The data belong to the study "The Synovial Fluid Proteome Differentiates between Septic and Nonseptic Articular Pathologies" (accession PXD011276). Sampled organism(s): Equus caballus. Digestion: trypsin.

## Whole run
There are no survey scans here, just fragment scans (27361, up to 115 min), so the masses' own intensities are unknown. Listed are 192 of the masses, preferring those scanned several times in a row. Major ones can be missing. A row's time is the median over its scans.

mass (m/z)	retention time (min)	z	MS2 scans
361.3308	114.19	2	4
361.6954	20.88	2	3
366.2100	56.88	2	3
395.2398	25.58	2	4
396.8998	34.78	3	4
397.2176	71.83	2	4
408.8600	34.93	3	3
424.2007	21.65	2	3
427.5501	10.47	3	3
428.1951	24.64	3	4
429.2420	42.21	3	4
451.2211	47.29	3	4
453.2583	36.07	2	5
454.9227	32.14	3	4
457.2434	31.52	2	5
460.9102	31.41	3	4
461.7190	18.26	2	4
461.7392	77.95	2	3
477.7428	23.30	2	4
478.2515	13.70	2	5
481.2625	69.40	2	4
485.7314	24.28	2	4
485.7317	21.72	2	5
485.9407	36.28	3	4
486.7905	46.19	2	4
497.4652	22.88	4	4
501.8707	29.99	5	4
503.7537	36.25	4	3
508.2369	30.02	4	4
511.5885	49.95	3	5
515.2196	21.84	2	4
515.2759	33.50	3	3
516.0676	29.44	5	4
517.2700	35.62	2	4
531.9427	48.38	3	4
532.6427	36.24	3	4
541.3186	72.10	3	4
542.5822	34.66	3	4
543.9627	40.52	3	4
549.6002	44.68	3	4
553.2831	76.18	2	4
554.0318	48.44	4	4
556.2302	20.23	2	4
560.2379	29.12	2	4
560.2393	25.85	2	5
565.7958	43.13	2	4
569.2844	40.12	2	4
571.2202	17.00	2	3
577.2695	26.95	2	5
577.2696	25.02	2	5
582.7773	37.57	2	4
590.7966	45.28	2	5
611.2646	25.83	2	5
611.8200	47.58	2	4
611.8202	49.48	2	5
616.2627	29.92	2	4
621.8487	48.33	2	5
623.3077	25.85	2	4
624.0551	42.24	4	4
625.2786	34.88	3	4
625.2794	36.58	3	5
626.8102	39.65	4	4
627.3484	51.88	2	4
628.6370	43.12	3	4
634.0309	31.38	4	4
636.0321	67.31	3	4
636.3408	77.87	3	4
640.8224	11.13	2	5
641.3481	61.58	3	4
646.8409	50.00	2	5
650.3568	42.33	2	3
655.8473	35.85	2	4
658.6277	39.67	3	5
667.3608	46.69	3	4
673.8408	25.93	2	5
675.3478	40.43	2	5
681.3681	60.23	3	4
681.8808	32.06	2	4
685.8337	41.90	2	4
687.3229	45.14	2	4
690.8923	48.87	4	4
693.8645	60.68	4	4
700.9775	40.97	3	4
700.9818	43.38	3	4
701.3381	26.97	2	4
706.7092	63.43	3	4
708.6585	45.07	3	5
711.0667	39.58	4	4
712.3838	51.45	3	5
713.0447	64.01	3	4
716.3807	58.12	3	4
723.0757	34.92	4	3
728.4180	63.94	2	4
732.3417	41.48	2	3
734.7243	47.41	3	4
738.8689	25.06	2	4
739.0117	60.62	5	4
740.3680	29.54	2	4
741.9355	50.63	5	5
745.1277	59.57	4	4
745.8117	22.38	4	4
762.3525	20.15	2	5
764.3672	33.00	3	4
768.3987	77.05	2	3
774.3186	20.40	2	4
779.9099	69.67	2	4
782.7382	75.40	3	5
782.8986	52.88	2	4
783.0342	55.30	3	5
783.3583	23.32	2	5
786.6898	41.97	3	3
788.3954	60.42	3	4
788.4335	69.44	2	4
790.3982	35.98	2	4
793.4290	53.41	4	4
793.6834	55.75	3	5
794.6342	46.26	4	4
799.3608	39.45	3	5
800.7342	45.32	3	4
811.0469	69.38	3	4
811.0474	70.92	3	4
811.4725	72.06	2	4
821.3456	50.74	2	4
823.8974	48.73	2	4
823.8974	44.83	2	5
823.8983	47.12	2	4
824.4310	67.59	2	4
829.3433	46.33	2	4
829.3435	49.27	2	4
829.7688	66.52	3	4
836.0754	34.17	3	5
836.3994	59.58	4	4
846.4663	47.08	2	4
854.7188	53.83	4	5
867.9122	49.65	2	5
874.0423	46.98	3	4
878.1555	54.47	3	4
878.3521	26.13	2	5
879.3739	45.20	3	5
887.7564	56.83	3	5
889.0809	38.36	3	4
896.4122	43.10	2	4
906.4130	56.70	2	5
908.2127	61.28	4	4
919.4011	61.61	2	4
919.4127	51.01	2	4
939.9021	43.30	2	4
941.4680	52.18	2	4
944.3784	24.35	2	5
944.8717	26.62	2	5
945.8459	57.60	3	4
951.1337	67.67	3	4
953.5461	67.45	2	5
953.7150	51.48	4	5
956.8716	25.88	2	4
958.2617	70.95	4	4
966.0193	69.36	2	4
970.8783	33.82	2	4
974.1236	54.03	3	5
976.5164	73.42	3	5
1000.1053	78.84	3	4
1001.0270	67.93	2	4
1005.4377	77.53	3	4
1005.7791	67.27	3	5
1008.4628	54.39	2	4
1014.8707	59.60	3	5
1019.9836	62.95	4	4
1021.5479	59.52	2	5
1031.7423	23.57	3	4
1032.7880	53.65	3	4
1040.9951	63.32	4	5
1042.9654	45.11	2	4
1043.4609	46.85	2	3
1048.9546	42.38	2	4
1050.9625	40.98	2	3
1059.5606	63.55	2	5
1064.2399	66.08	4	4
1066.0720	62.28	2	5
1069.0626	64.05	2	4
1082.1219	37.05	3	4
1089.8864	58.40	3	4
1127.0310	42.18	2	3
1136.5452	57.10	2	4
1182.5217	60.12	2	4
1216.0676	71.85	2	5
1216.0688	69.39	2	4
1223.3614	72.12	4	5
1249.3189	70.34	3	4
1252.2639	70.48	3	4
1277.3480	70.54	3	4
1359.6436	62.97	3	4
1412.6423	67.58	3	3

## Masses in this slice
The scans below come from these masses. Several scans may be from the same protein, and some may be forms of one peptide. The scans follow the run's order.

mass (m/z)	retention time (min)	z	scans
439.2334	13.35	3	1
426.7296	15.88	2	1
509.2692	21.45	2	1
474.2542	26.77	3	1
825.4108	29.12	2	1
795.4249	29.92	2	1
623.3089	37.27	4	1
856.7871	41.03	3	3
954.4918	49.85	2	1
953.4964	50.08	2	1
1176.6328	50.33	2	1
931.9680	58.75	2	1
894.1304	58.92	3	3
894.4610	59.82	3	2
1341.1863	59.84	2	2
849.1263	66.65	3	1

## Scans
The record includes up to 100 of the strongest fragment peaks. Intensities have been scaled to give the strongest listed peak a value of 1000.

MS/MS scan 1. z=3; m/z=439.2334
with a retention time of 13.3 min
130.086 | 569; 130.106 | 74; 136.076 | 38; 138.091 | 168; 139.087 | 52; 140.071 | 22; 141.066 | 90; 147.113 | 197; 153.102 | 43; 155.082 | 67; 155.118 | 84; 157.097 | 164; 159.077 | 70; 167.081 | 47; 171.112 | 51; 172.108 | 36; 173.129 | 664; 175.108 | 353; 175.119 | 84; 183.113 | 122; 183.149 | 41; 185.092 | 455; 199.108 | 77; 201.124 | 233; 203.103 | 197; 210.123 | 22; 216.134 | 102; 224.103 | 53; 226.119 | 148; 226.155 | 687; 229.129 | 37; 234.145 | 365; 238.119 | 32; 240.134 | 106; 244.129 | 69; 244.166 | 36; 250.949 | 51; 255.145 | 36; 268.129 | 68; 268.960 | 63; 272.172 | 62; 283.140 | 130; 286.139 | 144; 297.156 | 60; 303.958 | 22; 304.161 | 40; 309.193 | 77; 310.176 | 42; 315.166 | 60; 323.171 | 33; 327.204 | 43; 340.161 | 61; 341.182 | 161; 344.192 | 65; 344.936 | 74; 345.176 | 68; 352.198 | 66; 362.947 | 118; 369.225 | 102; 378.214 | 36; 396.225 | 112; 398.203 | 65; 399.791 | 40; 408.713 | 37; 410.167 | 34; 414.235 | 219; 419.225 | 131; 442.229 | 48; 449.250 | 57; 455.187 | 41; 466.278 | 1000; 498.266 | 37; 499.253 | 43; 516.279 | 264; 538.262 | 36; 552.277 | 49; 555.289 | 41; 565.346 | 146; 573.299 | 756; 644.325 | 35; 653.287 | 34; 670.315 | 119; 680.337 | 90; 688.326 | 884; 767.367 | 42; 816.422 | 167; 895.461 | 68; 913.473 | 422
Ions assigned: 130.086 = y1-NH3, 147.113 = y1, 155.082 = int(GP), 171.112 = int(TP-CO), 173.129 = a2, 175.108 = int(TT-CO), 183.113 = b2-H2O, 185.092 = int(TT-H2O), 199.108 = int(TP), 201.124 = b2, 203.103 = int(TT), 216.134 = y2-H2O, 226.155 = int(PK), 234.145 = y2, 244.129 = int(KN(+0.98)), 283.140 = int(PGQ), 309.193 = int(TPK-H2O), 327.204 = int(TPK), 340.161 = int(GPGQ), 341.182 = int(PKN(+0.98)), 344.192 = y3-H2O, 345.176 = y3-NH3, 398.203 = int(PKN(+0.98)G), 408.713 = y8^2, 419.225 = y4, 442.229 = int(TPKN(+0.98)), 498.266 = y5-H2O, 499.253 = y5-NH3, 516.279 = y5, 552.277 = int(PKN(+0.98)GPG), 555.289 = y6-H2O, 573.299 = y6, 670.315 = y7-H2O, 688.326 = y7, 816.422 = y8, 895.461 = y9-H2O, 913.473 = y9
Best candidate: VTTTPKN(+0.98)GPGQSK
ID confidence: very high, 99%
From: Fibronectin (FN1, Q28377)

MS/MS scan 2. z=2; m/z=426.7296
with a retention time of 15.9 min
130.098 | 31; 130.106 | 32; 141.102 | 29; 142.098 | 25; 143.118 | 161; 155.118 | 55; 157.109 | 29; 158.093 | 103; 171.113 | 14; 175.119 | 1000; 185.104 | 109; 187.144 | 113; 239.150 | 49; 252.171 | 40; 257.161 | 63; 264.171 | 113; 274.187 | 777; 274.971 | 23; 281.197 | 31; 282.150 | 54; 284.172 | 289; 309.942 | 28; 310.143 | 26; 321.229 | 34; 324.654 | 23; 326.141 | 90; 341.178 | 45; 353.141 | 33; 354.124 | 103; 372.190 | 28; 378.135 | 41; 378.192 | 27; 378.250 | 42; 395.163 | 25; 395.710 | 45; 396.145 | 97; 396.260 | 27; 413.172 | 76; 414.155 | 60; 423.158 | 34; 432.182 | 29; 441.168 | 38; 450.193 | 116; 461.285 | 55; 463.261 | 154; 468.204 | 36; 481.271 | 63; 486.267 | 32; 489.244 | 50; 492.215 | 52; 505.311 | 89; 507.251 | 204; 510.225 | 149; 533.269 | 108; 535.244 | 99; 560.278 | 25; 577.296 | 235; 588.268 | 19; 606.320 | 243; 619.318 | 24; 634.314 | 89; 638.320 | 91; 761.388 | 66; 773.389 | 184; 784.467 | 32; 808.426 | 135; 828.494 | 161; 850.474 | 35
Ions assigned: 157.109 = y1-H2O, 158.093 = y1-NH3, 175.119 = y1, 187.144 = a2, 257.161 = y2-NH3, 274.187 = y2, 395.163 = y3-H2O, 396.145 = y3-NH3, 413.172 = y3, 492.215 = y4-H2O, 510.225 = y4, 638.320 = y5
Best candidate: TIKPDVR + an aluminium ion in place of three protons (+23.958 Da) (site open)
ID confidence: high, 90%
From: Fibronectin (FN1, Q28377)

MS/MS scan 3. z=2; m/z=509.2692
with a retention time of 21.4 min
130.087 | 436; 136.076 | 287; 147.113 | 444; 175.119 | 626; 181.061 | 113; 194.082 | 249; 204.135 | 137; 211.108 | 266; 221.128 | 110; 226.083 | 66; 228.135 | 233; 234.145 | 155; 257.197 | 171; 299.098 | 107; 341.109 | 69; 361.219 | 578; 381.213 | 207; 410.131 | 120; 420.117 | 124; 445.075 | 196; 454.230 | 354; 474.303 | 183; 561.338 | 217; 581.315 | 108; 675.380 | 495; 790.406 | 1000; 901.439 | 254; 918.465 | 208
Ions assigned: 175.119 = y1, 211.108 = b2-NH3, 228.135 = b2, 361.219 = y3, 474.303 = y4, 561.338 = y5, 675.380 = y6, 790.406 = y7, 901.439 = y8-NH3, 918.465 = y8
Best candidate: VQDNSISVR
ID confidence: very high, 99%
From: Fibronectin (FN1, Q28377)

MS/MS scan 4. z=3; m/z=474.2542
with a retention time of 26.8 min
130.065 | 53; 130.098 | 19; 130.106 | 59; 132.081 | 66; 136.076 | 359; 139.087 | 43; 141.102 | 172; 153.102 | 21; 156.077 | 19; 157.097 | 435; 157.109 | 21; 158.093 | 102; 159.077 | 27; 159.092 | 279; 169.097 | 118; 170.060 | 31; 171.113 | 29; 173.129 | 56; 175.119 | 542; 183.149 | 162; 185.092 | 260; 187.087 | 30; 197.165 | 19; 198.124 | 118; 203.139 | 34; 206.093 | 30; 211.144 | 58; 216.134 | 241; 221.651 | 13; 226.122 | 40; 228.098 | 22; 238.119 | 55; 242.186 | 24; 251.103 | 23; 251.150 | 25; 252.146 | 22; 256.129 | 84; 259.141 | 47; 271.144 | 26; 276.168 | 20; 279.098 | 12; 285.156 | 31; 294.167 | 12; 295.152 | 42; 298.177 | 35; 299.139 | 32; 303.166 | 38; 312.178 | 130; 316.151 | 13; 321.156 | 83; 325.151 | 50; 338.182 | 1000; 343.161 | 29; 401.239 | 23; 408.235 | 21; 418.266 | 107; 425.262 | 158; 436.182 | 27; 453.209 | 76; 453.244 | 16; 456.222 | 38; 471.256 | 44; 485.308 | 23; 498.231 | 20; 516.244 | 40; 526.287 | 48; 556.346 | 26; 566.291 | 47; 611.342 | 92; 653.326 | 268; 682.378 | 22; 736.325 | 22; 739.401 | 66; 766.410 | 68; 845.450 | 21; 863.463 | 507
Ions assigned: 136.076 = Y immonium, 141.102 = int(PA-CO), 157.097 = a2, 157.109 = y1-H2O, 158.093 = y1-NH3, 159.077 = int(AS), 169.097 = int(PA), 175.119 = y1, 183.149 = int(PI-CO), 185.092 = b2, 198.124 = int(SK-H2O), 211.144 = int(PI), 216.134 = int(SK), 238.119 = b3-H2O, 251.103 = int(DY-CO), 256.129 = b3, 279.098 = int(DY), 285.156 = int(SSK-H2O), 298.177 = int(PIS), 303.166 = int(SSK), 316.151 = int(SID), 321.156 = y2-NH3, 325.151 = b4-H2O, 338.182 = y2, 343.161 = b4, 436.182 = y3-NH3, 453.209 = y3, 471.256 = int(PASSK), 526.287 = int(PISID), 566.291 = y4, 653.326 = y5, 766.410 = y6, 845.450 = y7-H2O, 863.463 = y7
Best candidate: SPASSKPISIDYR
ID confidence: very high, 99%
From: Fibronectin (FN1, Q28377)

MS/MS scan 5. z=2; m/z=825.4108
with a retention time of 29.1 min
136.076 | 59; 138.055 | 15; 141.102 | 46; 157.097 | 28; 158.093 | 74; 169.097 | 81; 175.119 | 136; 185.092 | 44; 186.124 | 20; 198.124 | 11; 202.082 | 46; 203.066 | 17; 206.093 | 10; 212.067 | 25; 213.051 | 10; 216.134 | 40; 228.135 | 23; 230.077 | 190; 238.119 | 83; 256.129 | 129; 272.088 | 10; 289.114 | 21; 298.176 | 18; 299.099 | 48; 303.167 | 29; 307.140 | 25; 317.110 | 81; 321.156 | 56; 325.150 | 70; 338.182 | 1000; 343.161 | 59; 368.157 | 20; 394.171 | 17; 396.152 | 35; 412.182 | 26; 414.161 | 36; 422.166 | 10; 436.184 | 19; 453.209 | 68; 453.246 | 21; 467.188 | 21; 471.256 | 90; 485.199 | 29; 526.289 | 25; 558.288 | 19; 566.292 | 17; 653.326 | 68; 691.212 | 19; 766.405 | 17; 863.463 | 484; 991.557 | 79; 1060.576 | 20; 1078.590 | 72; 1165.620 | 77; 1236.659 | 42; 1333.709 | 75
Against scan 4, this peptide measures about 229.07 Da heavier. Recurring here: that scan's y1, y2, y3, y4, y5, y6 and y7. Shifted by that mass: that scan's b2 to 414.161 (b4 here), b3 to 485.199 (b5 here).
Ions assigned: 136.076 = Y immonium, 141.102 = int(PA-CO), 157.097 = int(SP-CO), 158.093 = y1-NH3, 169.097 = int(PA), 175.119 = y1, 185.092 = int(SP), 198.124 = int(SK-H2O), 202.082 = a2, 203.066 = int(DS), 212.067 = b2-H2O, 216.134 = int(SK), 230.077 = b2, 238.119 = int(SPA-H2O), 256.129 = int(SPA), 289.114 = a3, 298.176 = int(PIS), 299.099 = b3-H2O, 303.167 = int(SSK), 317.110 = b3, 321.156 = y2-NH3, 338.182 = y2, 343.161 = int(SPAS), 396.152 = b4-H2O, 414.161 = b4, 436.184 = y3-NH3, 453.209 = y3, 467.188 = b5-H2O, 471.256 = int(PASSK), 485.199 = b5, 526.289 = int(PISID), 566.292 = y4, 653.326 = y5, 766.405 = y6, 863.463 = y7, 991.557 = y8, 1060.576 = y9-H2O, 1078.590 = y9, 1165.620 = y10, 1236.659 = y11, 1333.709 = y12
Best candidate: (+57.02)-GDSPASSKPISIDYR
ID confidence: moderate, 70%
From: Fibronectin (FN1, Q28377), if the peptide is right

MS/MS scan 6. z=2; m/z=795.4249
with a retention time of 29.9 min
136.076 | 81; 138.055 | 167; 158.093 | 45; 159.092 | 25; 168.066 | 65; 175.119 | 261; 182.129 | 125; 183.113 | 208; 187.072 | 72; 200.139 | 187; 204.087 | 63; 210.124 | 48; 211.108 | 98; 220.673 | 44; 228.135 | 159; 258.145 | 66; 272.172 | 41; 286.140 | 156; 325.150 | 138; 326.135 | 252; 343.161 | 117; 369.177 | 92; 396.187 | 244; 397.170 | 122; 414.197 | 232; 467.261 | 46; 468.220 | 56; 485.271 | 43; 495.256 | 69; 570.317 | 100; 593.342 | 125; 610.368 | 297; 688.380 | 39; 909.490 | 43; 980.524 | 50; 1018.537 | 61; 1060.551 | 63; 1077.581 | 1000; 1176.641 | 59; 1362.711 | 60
Ions assigned: 158.093 = y1-NH3, 175.119 = y1, 187.072 = int(DA), 200.139 = a2, 210.124 = b2-H2O, 211.108 = b2-NH3, 228.135 = b2, 286.140 = int(VDA), 325.150 = b3-H2O, 326.135 = b3-NH3, 343.161 = b3, 396.187 = b4-H2O, 397.170 = b4-NH3, 414.197 = b4, 468.220 = int(PANGQ), 495.256 = b5-H2O, 593.342 = y5-NH3, 610.368 = y5, 909.490 = y8, 980.524 = y9, 1060.551 = y10-NH3, 1077.581 = y10, 1176.641 = y11, 1362.711 = y13
Best candidate: QVDAVPANGQPPIQR
ID confidence: very high, 99%
From: Fibronectin (FN1, Q28377)

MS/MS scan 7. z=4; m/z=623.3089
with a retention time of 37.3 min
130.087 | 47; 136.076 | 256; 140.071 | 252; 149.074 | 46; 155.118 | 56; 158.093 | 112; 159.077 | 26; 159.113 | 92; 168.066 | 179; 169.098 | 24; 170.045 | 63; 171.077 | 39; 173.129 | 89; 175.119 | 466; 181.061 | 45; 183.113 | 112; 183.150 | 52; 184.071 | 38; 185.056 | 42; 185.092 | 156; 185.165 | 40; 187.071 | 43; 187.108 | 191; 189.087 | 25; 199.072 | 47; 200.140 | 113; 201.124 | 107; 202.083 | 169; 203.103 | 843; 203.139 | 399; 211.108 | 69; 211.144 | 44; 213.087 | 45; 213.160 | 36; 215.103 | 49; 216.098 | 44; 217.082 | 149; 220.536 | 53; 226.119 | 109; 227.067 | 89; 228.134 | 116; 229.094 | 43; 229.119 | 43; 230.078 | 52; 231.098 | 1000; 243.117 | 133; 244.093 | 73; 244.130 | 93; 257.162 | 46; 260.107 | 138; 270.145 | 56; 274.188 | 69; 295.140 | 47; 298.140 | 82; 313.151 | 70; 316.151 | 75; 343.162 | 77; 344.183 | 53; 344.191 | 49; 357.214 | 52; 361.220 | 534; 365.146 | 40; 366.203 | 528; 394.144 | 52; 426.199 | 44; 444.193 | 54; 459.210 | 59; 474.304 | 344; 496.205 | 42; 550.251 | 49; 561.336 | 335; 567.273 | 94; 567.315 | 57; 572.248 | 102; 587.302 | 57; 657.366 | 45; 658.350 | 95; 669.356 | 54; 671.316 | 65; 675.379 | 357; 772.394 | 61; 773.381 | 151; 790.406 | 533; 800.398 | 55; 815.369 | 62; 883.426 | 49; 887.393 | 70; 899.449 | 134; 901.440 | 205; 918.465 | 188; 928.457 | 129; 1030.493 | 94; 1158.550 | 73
Compared with scan 3, this peptide measures about 1472.68 Da heavier. Recurring here: scan 3's y1, y3, y4, y5, y6, y7 and y8.
Ions assigned: 158.093 = y1-NH3, 159.113 = int(SV-CO), 169.098 = int(SV-H2O), 173.129 = int(VT-CO), 175.119 = y1, 183.113 = int(VT-H2O), 184.071 = int(NS-H2O), 185.092 = int(PS), 187.108 = int(SV), 189.087 = int(TD-CO), 199.072 = int(TD-H2O), 200.140 = int(QV-CO), 201.124 = int(VT), 202.083 = int(NS), 203.103 = a2, 213.087 = b2-H2O, 215.103 = int(DV), 216.098 = int(SQ), 217.082 = int(TD), 228.134 = int(QV), 229.119 = int(ID), 230.078 = int(DN), 231.098 = b2, 244.093 = int(QD), 244.130 = int(DK), 257.162 = y2-NH3, 260.107 = int(QM), 274.188 = y2, 295.140 = int(PSQ-H2O), 298.140 = int(VTD-H2O), 313.151 = int(PSQ), 316.151 = int(VTD), 343.162 = int(DVQ), 344.183 = b3, 344.191 = y3-NH3, 357.214 = int(IDK), 361.220 = y3, 444.193 = int(PSQM), 459.210 = b4, 474.304 = y4, 561.336 = y5, 572.248 = int(PSQMQ), 587.302 = b5, 657.366 = y6-H2O, 658.350 = y6-NH3, 671.316 = b12-NH3^2, 675.379 = y6, 772.394 = y7-H2O, 773.381 = y7-NH3, 790.406 = y7, 899.449 = b8, 901.440 = y8-NH3, 918.465 = y8, 1030.493 = b9, 1158.550 = b10
Best candidate: TEIDKPSQMQVTDVQDNSISVR
ID confidence: very high, 99%
From: Fibronectin (FN1, Q28377)

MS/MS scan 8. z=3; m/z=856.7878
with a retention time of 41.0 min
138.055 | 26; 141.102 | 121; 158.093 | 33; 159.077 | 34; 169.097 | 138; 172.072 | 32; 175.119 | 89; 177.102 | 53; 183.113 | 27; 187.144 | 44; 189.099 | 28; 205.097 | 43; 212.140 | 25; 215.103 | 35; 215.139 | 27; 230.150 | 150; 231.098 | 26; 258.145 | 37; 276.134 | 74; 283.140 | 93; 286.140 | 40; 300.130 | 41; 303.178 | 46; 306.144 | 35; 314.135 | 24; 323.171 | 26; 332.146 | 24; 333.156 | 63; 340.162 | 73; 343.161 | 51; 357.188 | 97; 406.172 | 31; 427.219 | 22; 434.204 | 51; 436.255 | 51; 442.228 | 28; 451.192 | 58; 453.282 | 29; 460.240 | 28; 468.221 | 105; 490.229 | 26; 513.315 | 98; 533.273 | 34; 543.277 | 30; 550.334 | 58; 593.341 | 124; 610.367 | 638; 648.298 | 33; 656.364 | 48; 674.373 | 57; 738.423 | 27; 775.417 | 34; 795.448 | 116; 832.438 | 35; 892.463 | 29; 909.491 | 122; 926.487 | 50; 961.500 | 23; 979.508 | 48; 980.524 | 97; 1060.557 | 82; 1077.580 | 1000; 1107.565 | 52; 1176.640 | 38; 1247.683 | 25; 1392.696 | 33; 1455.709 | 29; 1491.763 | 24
Relative to scan 6, the neutral mass is about 978.51 Da heavier. The peaks in common include that scan's y1, y5, y8, y9, y10 and y11. Shifted by that mass: that scan's b4 to 1392.696 (b13 here).
Ions assigned: 141.102 = int(PA-CO), 158.093 = y1-NH3, 159.077 = int(TG), 169.097 = int(PA), 172.072 = int(NG), 175.119 = y1, 177.102 = int(GF-CO), 187.144 = int(TI-CO), 205.097 = int(GF), 212.140 = b2-H2O, 215.103 = int(VD), 215.139 = int(TI), 230.150 = b2, 231.098 = int(TE), 276.134 = int(FQ), 283.140 = int(PAN), 286.140 = int(VDA), 300.130 = int(NGQ), 303.178 = y2, 306.144 = int(TGF), 314.135 = int(TET-H2O), 323.171 = int(QPP), 332.146 = int(TET), 333.156 = int(GFQ), 340.162 = int(PANG), 343.161 = int(QVD), 434.204 = int(TGFQ), 436.255 = int(QPPI), 442.228 = b4-H2O, 460.240 = b4, 468.221 = int(PANGQ), 490.229 = int(FQVD), 513.315 = y4, 543.277 = b5-H2O, 593.341 = y5-NH3, 610.367 = y5, 656.364 = b6-H2O, 674.373 = b6, 738.423 = y6, 775.417 = b7, 795.448 = y7, 832.438 = b8, 892.463 = y8-NH3, 909.491 = y8, 961.500 = b9-H2O, 979.508 = b9, 980.524 = y9, 1060.557 = y10-NH3, 1077.580 = y10, 1107.565 = b10, 1176.640 = y11, 1247.683 = y12, 1392.696 = b13, 1491.763 = b14
Best candidate: TKTETITGFQVDAVPANGQPPIQR
ID confidence: very high, 99%
From: Fibronectin (FN1, Q28377)

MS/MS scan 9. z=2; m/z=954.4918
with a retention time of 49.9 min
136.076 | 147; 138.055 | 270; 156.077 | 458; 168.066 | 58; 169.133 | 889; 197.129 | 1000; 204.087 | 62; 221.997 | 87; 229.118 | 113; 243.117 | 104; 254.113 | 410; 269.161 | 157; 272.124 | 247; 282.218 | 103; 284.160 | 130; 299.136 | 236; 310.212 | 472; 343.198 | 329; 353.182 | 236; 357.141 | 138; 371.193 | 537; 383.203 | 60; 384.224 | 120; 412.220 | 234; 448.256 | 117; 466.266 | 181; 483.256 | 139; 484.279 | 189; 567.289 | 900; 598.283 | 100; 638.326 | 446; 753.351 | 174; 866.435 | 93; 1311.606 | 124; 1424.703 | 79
Ions assigned: 156.077 = y1, 169.133 = int(PV-CO), 197.129 = int(PV), 229.118 = int(ID), 254.113 = b3-H2O, 269.161 = y2, 272.124 = b3, 284.160 = int(SPV), 299.136 = int(PSN), 310.212 = int(PVI), 343.198 = a4, 353.182 = b4-H2O, 371.193 = b4, 383.203 = y3, 412.220 = int(PSNL), 466.266 = b5-H2O, 484.279 = b5, 567.289 = y5, 638.326 = y6, 753.351 = y7, 866.435 = y8, 1311.606 = y13, 1424.703 = y14
Best candidate: SSPVIIDASTAIDAPSNLH
ID confidence: very high, 99%
From: Fibronectin (FN1, Q28377)

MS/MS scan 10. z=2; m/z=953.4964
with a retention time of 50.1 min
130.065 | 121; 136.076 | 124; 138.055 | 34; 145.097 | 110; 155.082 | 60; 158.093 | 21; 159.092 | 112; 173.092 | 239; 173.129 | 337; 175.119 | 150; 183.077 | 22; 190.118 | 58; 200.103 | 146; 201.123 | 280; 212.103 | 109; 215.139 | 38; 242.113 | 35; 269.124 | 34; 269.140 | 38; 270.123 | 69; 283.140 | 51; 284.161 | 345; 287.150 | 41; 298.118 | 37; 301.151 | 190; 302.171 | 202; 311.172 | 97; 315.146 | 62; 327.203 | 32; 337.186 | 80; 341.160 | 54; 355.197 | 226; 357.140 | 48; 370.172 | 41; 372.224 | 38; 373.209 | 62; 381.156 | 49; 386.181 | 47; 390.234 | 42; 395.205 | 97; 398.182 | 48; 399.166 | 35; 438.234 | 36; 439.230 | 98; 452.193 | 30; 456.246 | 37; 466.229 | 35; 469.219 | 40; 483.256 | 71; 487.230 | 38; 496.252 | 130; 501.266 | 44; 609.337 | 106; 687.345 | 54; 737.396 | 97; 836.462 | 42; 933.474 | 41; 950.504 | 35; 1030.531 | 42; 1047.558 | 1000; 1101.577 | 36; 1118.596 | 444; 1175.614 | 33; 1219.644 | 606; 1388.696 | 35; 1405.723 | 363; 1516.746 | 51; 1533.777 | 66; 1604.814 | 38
Ions assigned: 136.076 = Y immonium, 145.097 = int(TA-CO), 155.082 = int(TA-H2O), 158.093 = y1-NH3, 159.092 = W immonium, 173.092 = int(TA), 173.129 = a2, 175.119 = y1, 200.103 = int(AQ), 201.123 = b2, 212.103 = int(PN), 215.139 = int(LT), 283.140 = int(APN), 284.161 = b3-H2O, 287.150 = int(QW-CO), 301.151 = int(TAQ), 302.171 = b3, 311.172 = int(PNV), 315.146 = int(QW), 355.197 = b4-H2O, 373.209 = b4, 386.181 = int(AQW), 395.205 = y3, 439.230 = int(PNVQ), 483.256 = b5-H2O, 487.230 = int(TAQW), 496.252 = y4, 501.266 = b5, 609.337 = y5, 687.345 = b6, 737.396 = y6, 836.462 = y7, 933.474 = y8-NH3, 950.504 = y8, 1030.531 = y9-NH3, 1047.558 = y9, 1101.577 = y10-NH3, 1118.596 = y10, 1219.644 = y11, 1388.696 = y12-NH3, 1405.723 = y12, 1516.746 = y13-NH3, 1533.777 = y13, 1604.814 = y14
Best candidate: SLTAQWTAPNVQLTGYR
ID confidence: very high, 99%
From: Fibronectin (FN1, Q28377)

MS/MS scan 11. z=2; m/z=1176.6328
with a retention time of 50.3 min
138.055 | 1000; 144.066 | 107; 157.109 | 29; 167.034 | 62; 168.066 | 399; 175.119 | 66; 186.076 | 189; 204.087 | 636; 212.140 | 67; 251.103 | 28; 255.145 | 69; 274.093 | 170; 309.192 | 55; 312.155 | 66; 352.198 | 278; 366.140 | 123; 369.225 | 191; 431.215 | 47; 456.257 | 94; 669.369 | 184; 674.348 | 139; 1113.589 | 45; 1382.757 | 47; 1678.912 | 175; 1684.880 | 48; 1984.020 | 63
Ions assigned: 157.109 = y1-H2O, 175.119 = y1, 255.145 = y2-NH3, 312.155 = b3-H2O, 352.198 = y3-NH3, 369.225 = y3, 431.215 = b4, 456.257 = y4, 669.369 = y6, 674.348 = b6, 1113.589 = y10, 1382.757 = y13, 1678.912 = y16, 1984.020 = b19
Best candidate: DTLTSRPAQGIVTTLENVSPPR
ID confidence: high, 90%
From: Fibronectin (FN1, Q28377)

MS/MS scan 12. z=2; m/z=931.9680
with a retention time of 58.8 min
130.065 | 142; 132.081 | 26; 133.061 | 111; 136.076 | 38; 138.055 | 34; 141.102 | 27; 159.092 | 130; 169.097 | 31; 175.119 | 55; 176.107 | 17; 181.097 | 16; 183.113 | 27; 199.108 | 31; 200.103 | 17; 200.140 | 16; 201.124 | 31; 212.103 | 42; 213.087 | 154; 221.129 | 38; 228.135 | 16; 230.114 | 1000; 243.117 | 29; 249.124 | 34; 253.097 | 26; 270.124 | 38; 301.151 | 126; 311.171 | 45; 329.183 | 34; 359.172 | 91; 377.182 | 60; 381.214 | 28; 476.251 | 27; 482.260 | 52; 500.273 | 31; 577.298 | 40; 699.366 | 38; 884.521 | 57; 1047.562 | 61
Ions assigned: 133.061 = y1, 141.102 = int(AP-CO), 159.092 = W immonium, 169.097 = int(AP), 181.097 = int(TP-H2O), 183.113 = int(VT-H2O), 199.108 = int(TP), 200.103 = int(AQ), 200.140 = int(QV-CO), 201.124 = int(VT), 212.103 = y2-H2O, 213.087 = y2-NH3, 221.129 = a2, 228.135 = int(QV), 230.114 = y2, 249.124 = b2, 301.151 = y3, 311.171 = int(TQV-H2O), 329.183 = int(TQV), 359.172 = b3-H2O, 377.182 = b3, 476.251 = b4, 500.273 = int(PTSLT), 577.298 = b5
Best candidate: FTQVTPTSLTAQWTAPN
ID confidence: high, 90%
From: Fibronectin (FN1, Q28377)

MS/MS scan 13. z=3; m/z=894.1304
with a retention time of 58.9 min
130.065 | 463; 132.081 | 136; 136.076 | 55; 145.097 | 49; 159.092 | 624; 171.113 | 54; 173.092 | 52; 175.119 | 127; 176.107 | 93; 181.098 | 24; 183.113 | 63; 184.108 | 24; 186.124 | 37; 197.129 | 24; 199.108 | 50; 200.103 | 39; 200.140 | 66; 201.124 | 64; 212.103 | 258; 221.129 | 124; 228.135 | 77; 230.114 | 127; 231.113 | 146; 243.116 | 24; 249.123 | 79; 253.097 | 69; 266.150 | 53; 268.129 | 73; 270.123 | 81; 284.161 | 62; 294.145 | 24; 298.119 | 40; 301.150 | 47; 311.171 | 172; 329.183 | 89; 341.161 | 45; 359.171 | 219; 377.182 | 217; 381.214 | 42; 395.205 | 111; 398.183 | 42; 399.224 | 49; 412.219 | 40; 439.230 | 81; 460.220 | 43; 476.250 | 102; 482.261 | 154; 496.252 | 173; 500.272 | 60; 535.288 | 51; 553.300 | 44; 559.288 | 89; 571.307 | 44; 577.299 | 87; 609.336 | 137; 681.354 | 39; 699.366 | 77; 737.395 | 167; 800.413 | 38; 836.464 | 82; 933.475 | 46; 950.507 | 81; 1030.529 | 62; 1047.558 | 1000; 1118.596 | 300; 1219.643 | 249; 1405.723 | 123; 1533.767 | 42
Compared with scan 10, this peptide measures about 774.39 Da heavier. Recurring here: scan 10's y5, y6, y7, y8, y9, y10, y11 and y12.
Ions assigned: 136.076 = Y immonium, 145.097 = int(TA-CO), 159.092 = W immonium, 171.113 = int(TP-CO), 173.092 = int(TA), 175.119 = y1, 181.098 = int(TP-H2O), 183.113 = int(VT-H2O), 184.108 = int(PN-CO), 199.108 = int(TP), 200.103 = int(AQ), 200.140 = int(QV-CO), 201.124 = int(VT), 212.103 = int(PN), 221.129 = a2, 228.135 = int(QV), 230.114 = int(TQ), 231.113 = b2-H2O, 249.123 = b2, 301.150 = int(TAQ), 311.171 = int(PNV), 329.183 = int(TQV), 359.171 = b3-H2O, 377.182 = b3, 395.205 = y3, 399.224 = int(VTPT), 439.230 = int(PNVQ), 476.250 = b4, 496.252 = y4, 500.272 = int(PTSLT), 559.288 = b5-H2O, 571.307 = int(PTSLTA), 577.299 = b5, 609.336 = y5, 737.395 = y6, 836.464 = y7, 933.475 = y8-NH3, 950.507 = y8, 1030.529 = y9-NH3, 1047.558 = y9, 1118.596 = y10, 1219.643 = y11, 1405.723 = y12
Best candidate: FTQVTPTSLTAQWTAPNVQLTGYR
ID confidence: very high, 99%
From: Fibronectin (FN1, Q28377)

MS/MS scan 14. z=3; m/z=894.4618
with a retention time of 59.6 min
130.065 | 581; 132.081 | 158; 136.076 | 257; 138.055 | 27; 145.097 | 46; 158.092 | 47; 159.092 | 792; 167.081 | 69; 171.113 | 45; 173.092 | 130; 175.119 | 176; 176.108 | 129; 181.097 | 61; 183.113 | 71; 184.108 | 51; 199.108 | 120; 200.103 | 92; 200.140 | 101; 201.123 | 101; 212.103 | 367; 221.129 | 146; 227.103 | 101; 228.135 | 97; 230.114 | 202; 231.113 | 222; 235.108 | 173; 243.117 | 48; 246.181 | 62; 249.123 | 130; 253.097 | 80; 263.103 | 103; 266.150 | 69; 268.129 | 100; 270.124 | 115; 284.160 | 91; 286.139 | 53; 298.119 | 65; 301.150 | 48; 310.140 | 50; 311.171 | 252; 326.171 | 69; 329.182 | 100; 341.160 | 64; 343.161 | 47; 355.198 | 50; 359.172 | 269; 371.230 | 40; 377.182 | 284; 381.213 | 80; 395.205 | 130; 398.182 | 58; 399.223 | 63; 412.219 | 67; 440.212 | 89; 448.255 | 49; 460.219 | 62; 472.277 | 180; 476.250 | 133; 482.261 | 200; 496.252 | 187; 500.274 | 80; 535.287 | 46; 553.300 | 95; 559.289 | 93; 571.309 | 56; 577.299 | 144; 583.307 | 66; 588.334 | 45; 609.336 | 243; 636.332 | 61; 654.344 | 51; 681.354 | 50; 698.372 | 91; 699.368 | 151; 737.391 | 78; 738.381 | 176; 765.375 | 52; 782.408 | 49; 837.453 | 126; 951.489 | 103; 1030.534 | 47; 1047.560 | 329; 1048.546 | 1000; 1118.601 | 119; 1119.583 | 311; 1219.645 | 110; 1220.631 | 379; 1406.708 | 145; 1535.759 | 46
Against scan 13, the neutral mass is about 0.99 Da heavier. Shared peaks include scan 13's b2, b3, b4, b5, y1, y3, y4 and y5. Shifted by that mass: that scan's y6 to 738.381, y7 to 837.453, y8 to 951.489, y9 to 1048.546, y10 to 1119.583.
Ions assigned: 136.076 = Y immonium, 145.097 = int(TA-CO), 158.092 = y1-NH3, 159.092 = W immonium, 171.113 = int(TP-CO), 173.092 = int(TA), 175.119 = y1, 181.097 = int(TP-H2O), 183.113 = int(VT-H2O), 184.108 = int(PN-CO), 199.108 = int(TP), 200.103 = int(AQ), 200.140 = int(QV-CO), 201.123 = int(VT), 212.103 = int(PN), 221.129 = a2, 228.135 = int(QV), 230.114 = int(TQ), 231.113 = b2-H2O, 249.123 = b2, 268.129 = int(PTS-H2O), 286.139 = int(PTS), 301.150 = int(TAQ), 311.171 = int(PNV), 329.182 = int(TQV), 343.161 = int(NVQ(+0.98)), 359.172 = b3-H2O, 377.182 = b3, 395.205 = y3, 399.223 = int(VTPT), 440.212 = int(PNVQ(+0.98)), 448.255 = a4, 476.250 = b4, 496.252 = y4, 500.274 = int(PTSLT), 553.300 = int(PNVQ(+0.98)L), 559.289 = b5-H2O, 571.309 = int(PTSLTA), 577.299 = b5, 609.336 = y5, 654.344 = int(PNVQ(+0.98)LT), 738.381 = y6, 837.453 = y7, 951.489 = y8, 1030.534 = y9-H2O, 1048.546 = y9, 1119.583 = y10, 1220.631 = y11, 1406.708 = y12
Best candidate: FTQVTPTSLTAQWTAPNVQ(+0.98)LTGYR
ID confidence: high, 95%
From: Fibronectin (FN1, Q28377)

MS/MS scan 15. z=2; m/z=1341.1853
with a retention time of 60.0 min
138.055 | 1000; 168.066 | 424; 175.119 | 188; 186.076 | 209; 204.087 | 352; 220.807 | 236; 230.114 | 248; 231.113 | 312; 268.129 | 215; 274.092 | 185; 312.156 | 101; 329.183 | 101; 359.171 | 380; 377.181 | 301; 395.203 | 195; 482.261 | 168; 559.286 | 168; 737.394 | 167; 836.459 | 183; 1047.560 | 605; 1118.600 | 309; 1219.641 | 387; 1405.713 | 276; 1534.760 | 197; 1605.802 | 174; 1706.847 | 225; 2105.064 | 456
Same neutral mass as scan 14, at another charge and at about the same time. A modification may sit on another residue here, which would move the fragments between the two sites. The peaks in common include that scan's b3, y1 and y3.
Ions assigned: 175.119 = y1, 230.114 = int(TQ), 231.113 = b2-H2O, 329.183 = int(TQV), 359.171 = b3-H2O, 377.181 = b3, 395.203 = y3, 559.286 = b5-H2O, 737.394 = y6, 836.459 = y7, 1047.560 = y9, 1118.600 = y10, 1219.641 = y11, 1405.713 = y12, 1534.760 = y13, 1605.802 = y14, 1706.847 = y15, 2105.064 = y19
Best candidate: FTQVTPTSLTAQ(+0.98)WTAPNVQLTGYR
ID confidence: very high, 99%
From: Fibronectin (FN1, Q28377)

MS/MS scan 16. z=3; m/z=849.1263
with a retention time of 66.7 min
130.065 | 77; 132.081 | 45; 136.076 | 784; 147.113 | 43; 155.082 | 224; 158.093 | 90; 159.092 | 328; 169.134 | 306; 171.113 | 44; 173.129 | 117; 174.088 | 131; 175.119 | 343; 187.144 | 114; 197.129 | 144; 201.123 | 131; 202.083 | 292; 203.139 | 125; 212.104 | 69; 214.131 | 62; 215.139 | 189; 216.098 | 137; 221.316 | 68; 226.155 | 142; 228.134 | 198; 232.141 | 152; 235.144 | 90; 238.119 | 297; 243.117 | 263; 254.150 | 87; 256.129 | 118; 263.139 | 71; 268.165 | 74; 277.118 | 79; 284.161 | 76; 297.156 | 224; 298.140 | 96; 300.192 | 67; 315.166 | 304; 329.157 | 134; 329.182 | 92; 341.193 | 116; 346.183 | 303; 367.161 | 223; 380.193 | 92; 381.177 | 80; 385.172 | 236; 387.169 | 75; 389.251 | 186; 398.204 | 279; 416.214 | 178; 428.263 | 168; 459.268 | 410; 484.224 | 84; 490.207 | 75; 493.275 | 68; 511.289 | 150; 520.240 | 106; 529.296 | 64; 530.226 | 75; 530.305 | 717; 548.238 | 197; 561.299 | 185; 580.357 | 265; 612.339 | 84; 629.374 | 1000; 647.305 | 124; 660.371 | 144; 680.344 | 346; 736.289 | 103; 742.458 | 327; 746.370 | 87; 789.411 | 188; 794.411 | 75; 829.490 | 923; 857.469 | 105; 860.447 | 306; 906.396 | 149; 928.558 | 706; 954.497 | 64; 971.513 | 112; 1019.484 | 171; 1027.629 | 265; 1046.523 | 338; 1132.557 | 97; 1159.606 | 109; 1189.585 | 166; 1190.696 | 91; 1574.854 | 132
Ions assigned: 136.076 = Y immonium, 155.082 = int(PG), 158.093 = y1-NH3, 171.113 = int(VA), 173.129 = int(SI-CO), 174.088 = a2, 175.119 = y1, 187.144 = int(IT-CO), 197.129 = int(IT-H2O), 201.123 = int(SI), 202.083 = b2, 212.104 = int(NP), 214.131 = y2-H2O, 215.139 = int(IT), 216.098 = int(TN), 228.134 = int(NL), 232.141 = y2, 235.144 = int(YV-CO), 238.119 = int(PGT-H2O), 256.129 = int(PGT), 263.139 = int(YV), 297.156 = b3-H2O, 298.140 = b3-NH3, 300.192 = int(VSI), 315.166 = b3, 329.157 = y3-NH3, 329.182 = int(LTN), 346.183 = y3, 385.172 = int(PGTE), 398.204 = b4-H2O, 416.214 = b4, 459.268 = y4, 511.289 = b5-H2O, 529.296 = b5, 530.305 = y5, 548.238 = int(PGTEY), 612.339 = b6-H2O, 629.374 = y6, 647.305 = int(PGTEYV), 660.371 = y12^2, 742.458 = y7, 829.490 = y8, 857.469 = b8, 928.558 = y9, 954.497 = b9-NH3, 971.513 = b9, 1027.629 = y10, 1190.696 = y11, 1574.854 = y15
Best candidate: NSITLTNLNPGTEYVVSIVALNGR
ID confidence: very high, 99%
From: Fibronectin (FN1, Q28377)

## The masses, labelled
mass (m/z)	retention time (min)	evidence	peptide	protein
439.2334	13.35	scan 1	VTTTPKN(+0.98)GPGQSK	FN1
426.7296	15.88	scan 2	TIKPDVR, carrying an aluminium ion in place of three protons (+23.958 Da) at an undetermined site	FN1
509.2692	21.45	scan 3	VQDNSISVR	FN1
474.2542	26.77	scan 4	SPASSKPISIDYR	FN1
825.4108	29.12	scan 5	(+57.02)-GDSPASSKPISIDYR (uncertain)	FN1, if the peptide is right
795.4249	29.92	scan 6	QVDAVPANGQPPIQR	FN1
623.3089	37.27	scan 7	TEIDKPSQMQVTDVQDNSISVR	FN1
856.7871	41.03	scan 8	TKTETITGFQVDAVPANGQPPIQR	FN1
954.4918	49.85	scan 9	SSPVIIDASTAIDAPSNLH	FN1
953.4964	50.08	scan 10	SLTAQWTAPNVQLTGYR	FN1
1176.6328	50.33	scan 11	DTLTSRPAQGIVTTLENVSPPR	FN1
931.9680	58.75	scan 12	FTQVTPTSLTAQWTAPN	FN1
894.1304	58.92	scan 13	FTQVTPTSLTAQWTAPNVQLTGYR	FN1
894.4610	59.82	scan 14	FTQVTPTSLTAQWTAPNVQ(+0.98)LTGYR	FN1
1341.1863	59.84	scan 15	FTQVTPTSLTAQ(+0.98)WTAPNVQLTGYR	FN1
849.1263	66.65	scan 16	NSITLTNLNPGTEYVVSIVALNGR	FN1

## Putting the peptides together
- Scans 1, 2, 3, 4, 6, 7, 8, 9, 10, 11, 12, 13, 14, 15 and 16: 13 peptides of Fibronectin (FN1, Q28377). These scans cover residues 1502-1525, 1618-1652, 1665-1677, 1821-1844, 1888-1909, 1927-1957 and 1983-2001 of its 2477 residues. Scan 5 may belong here too.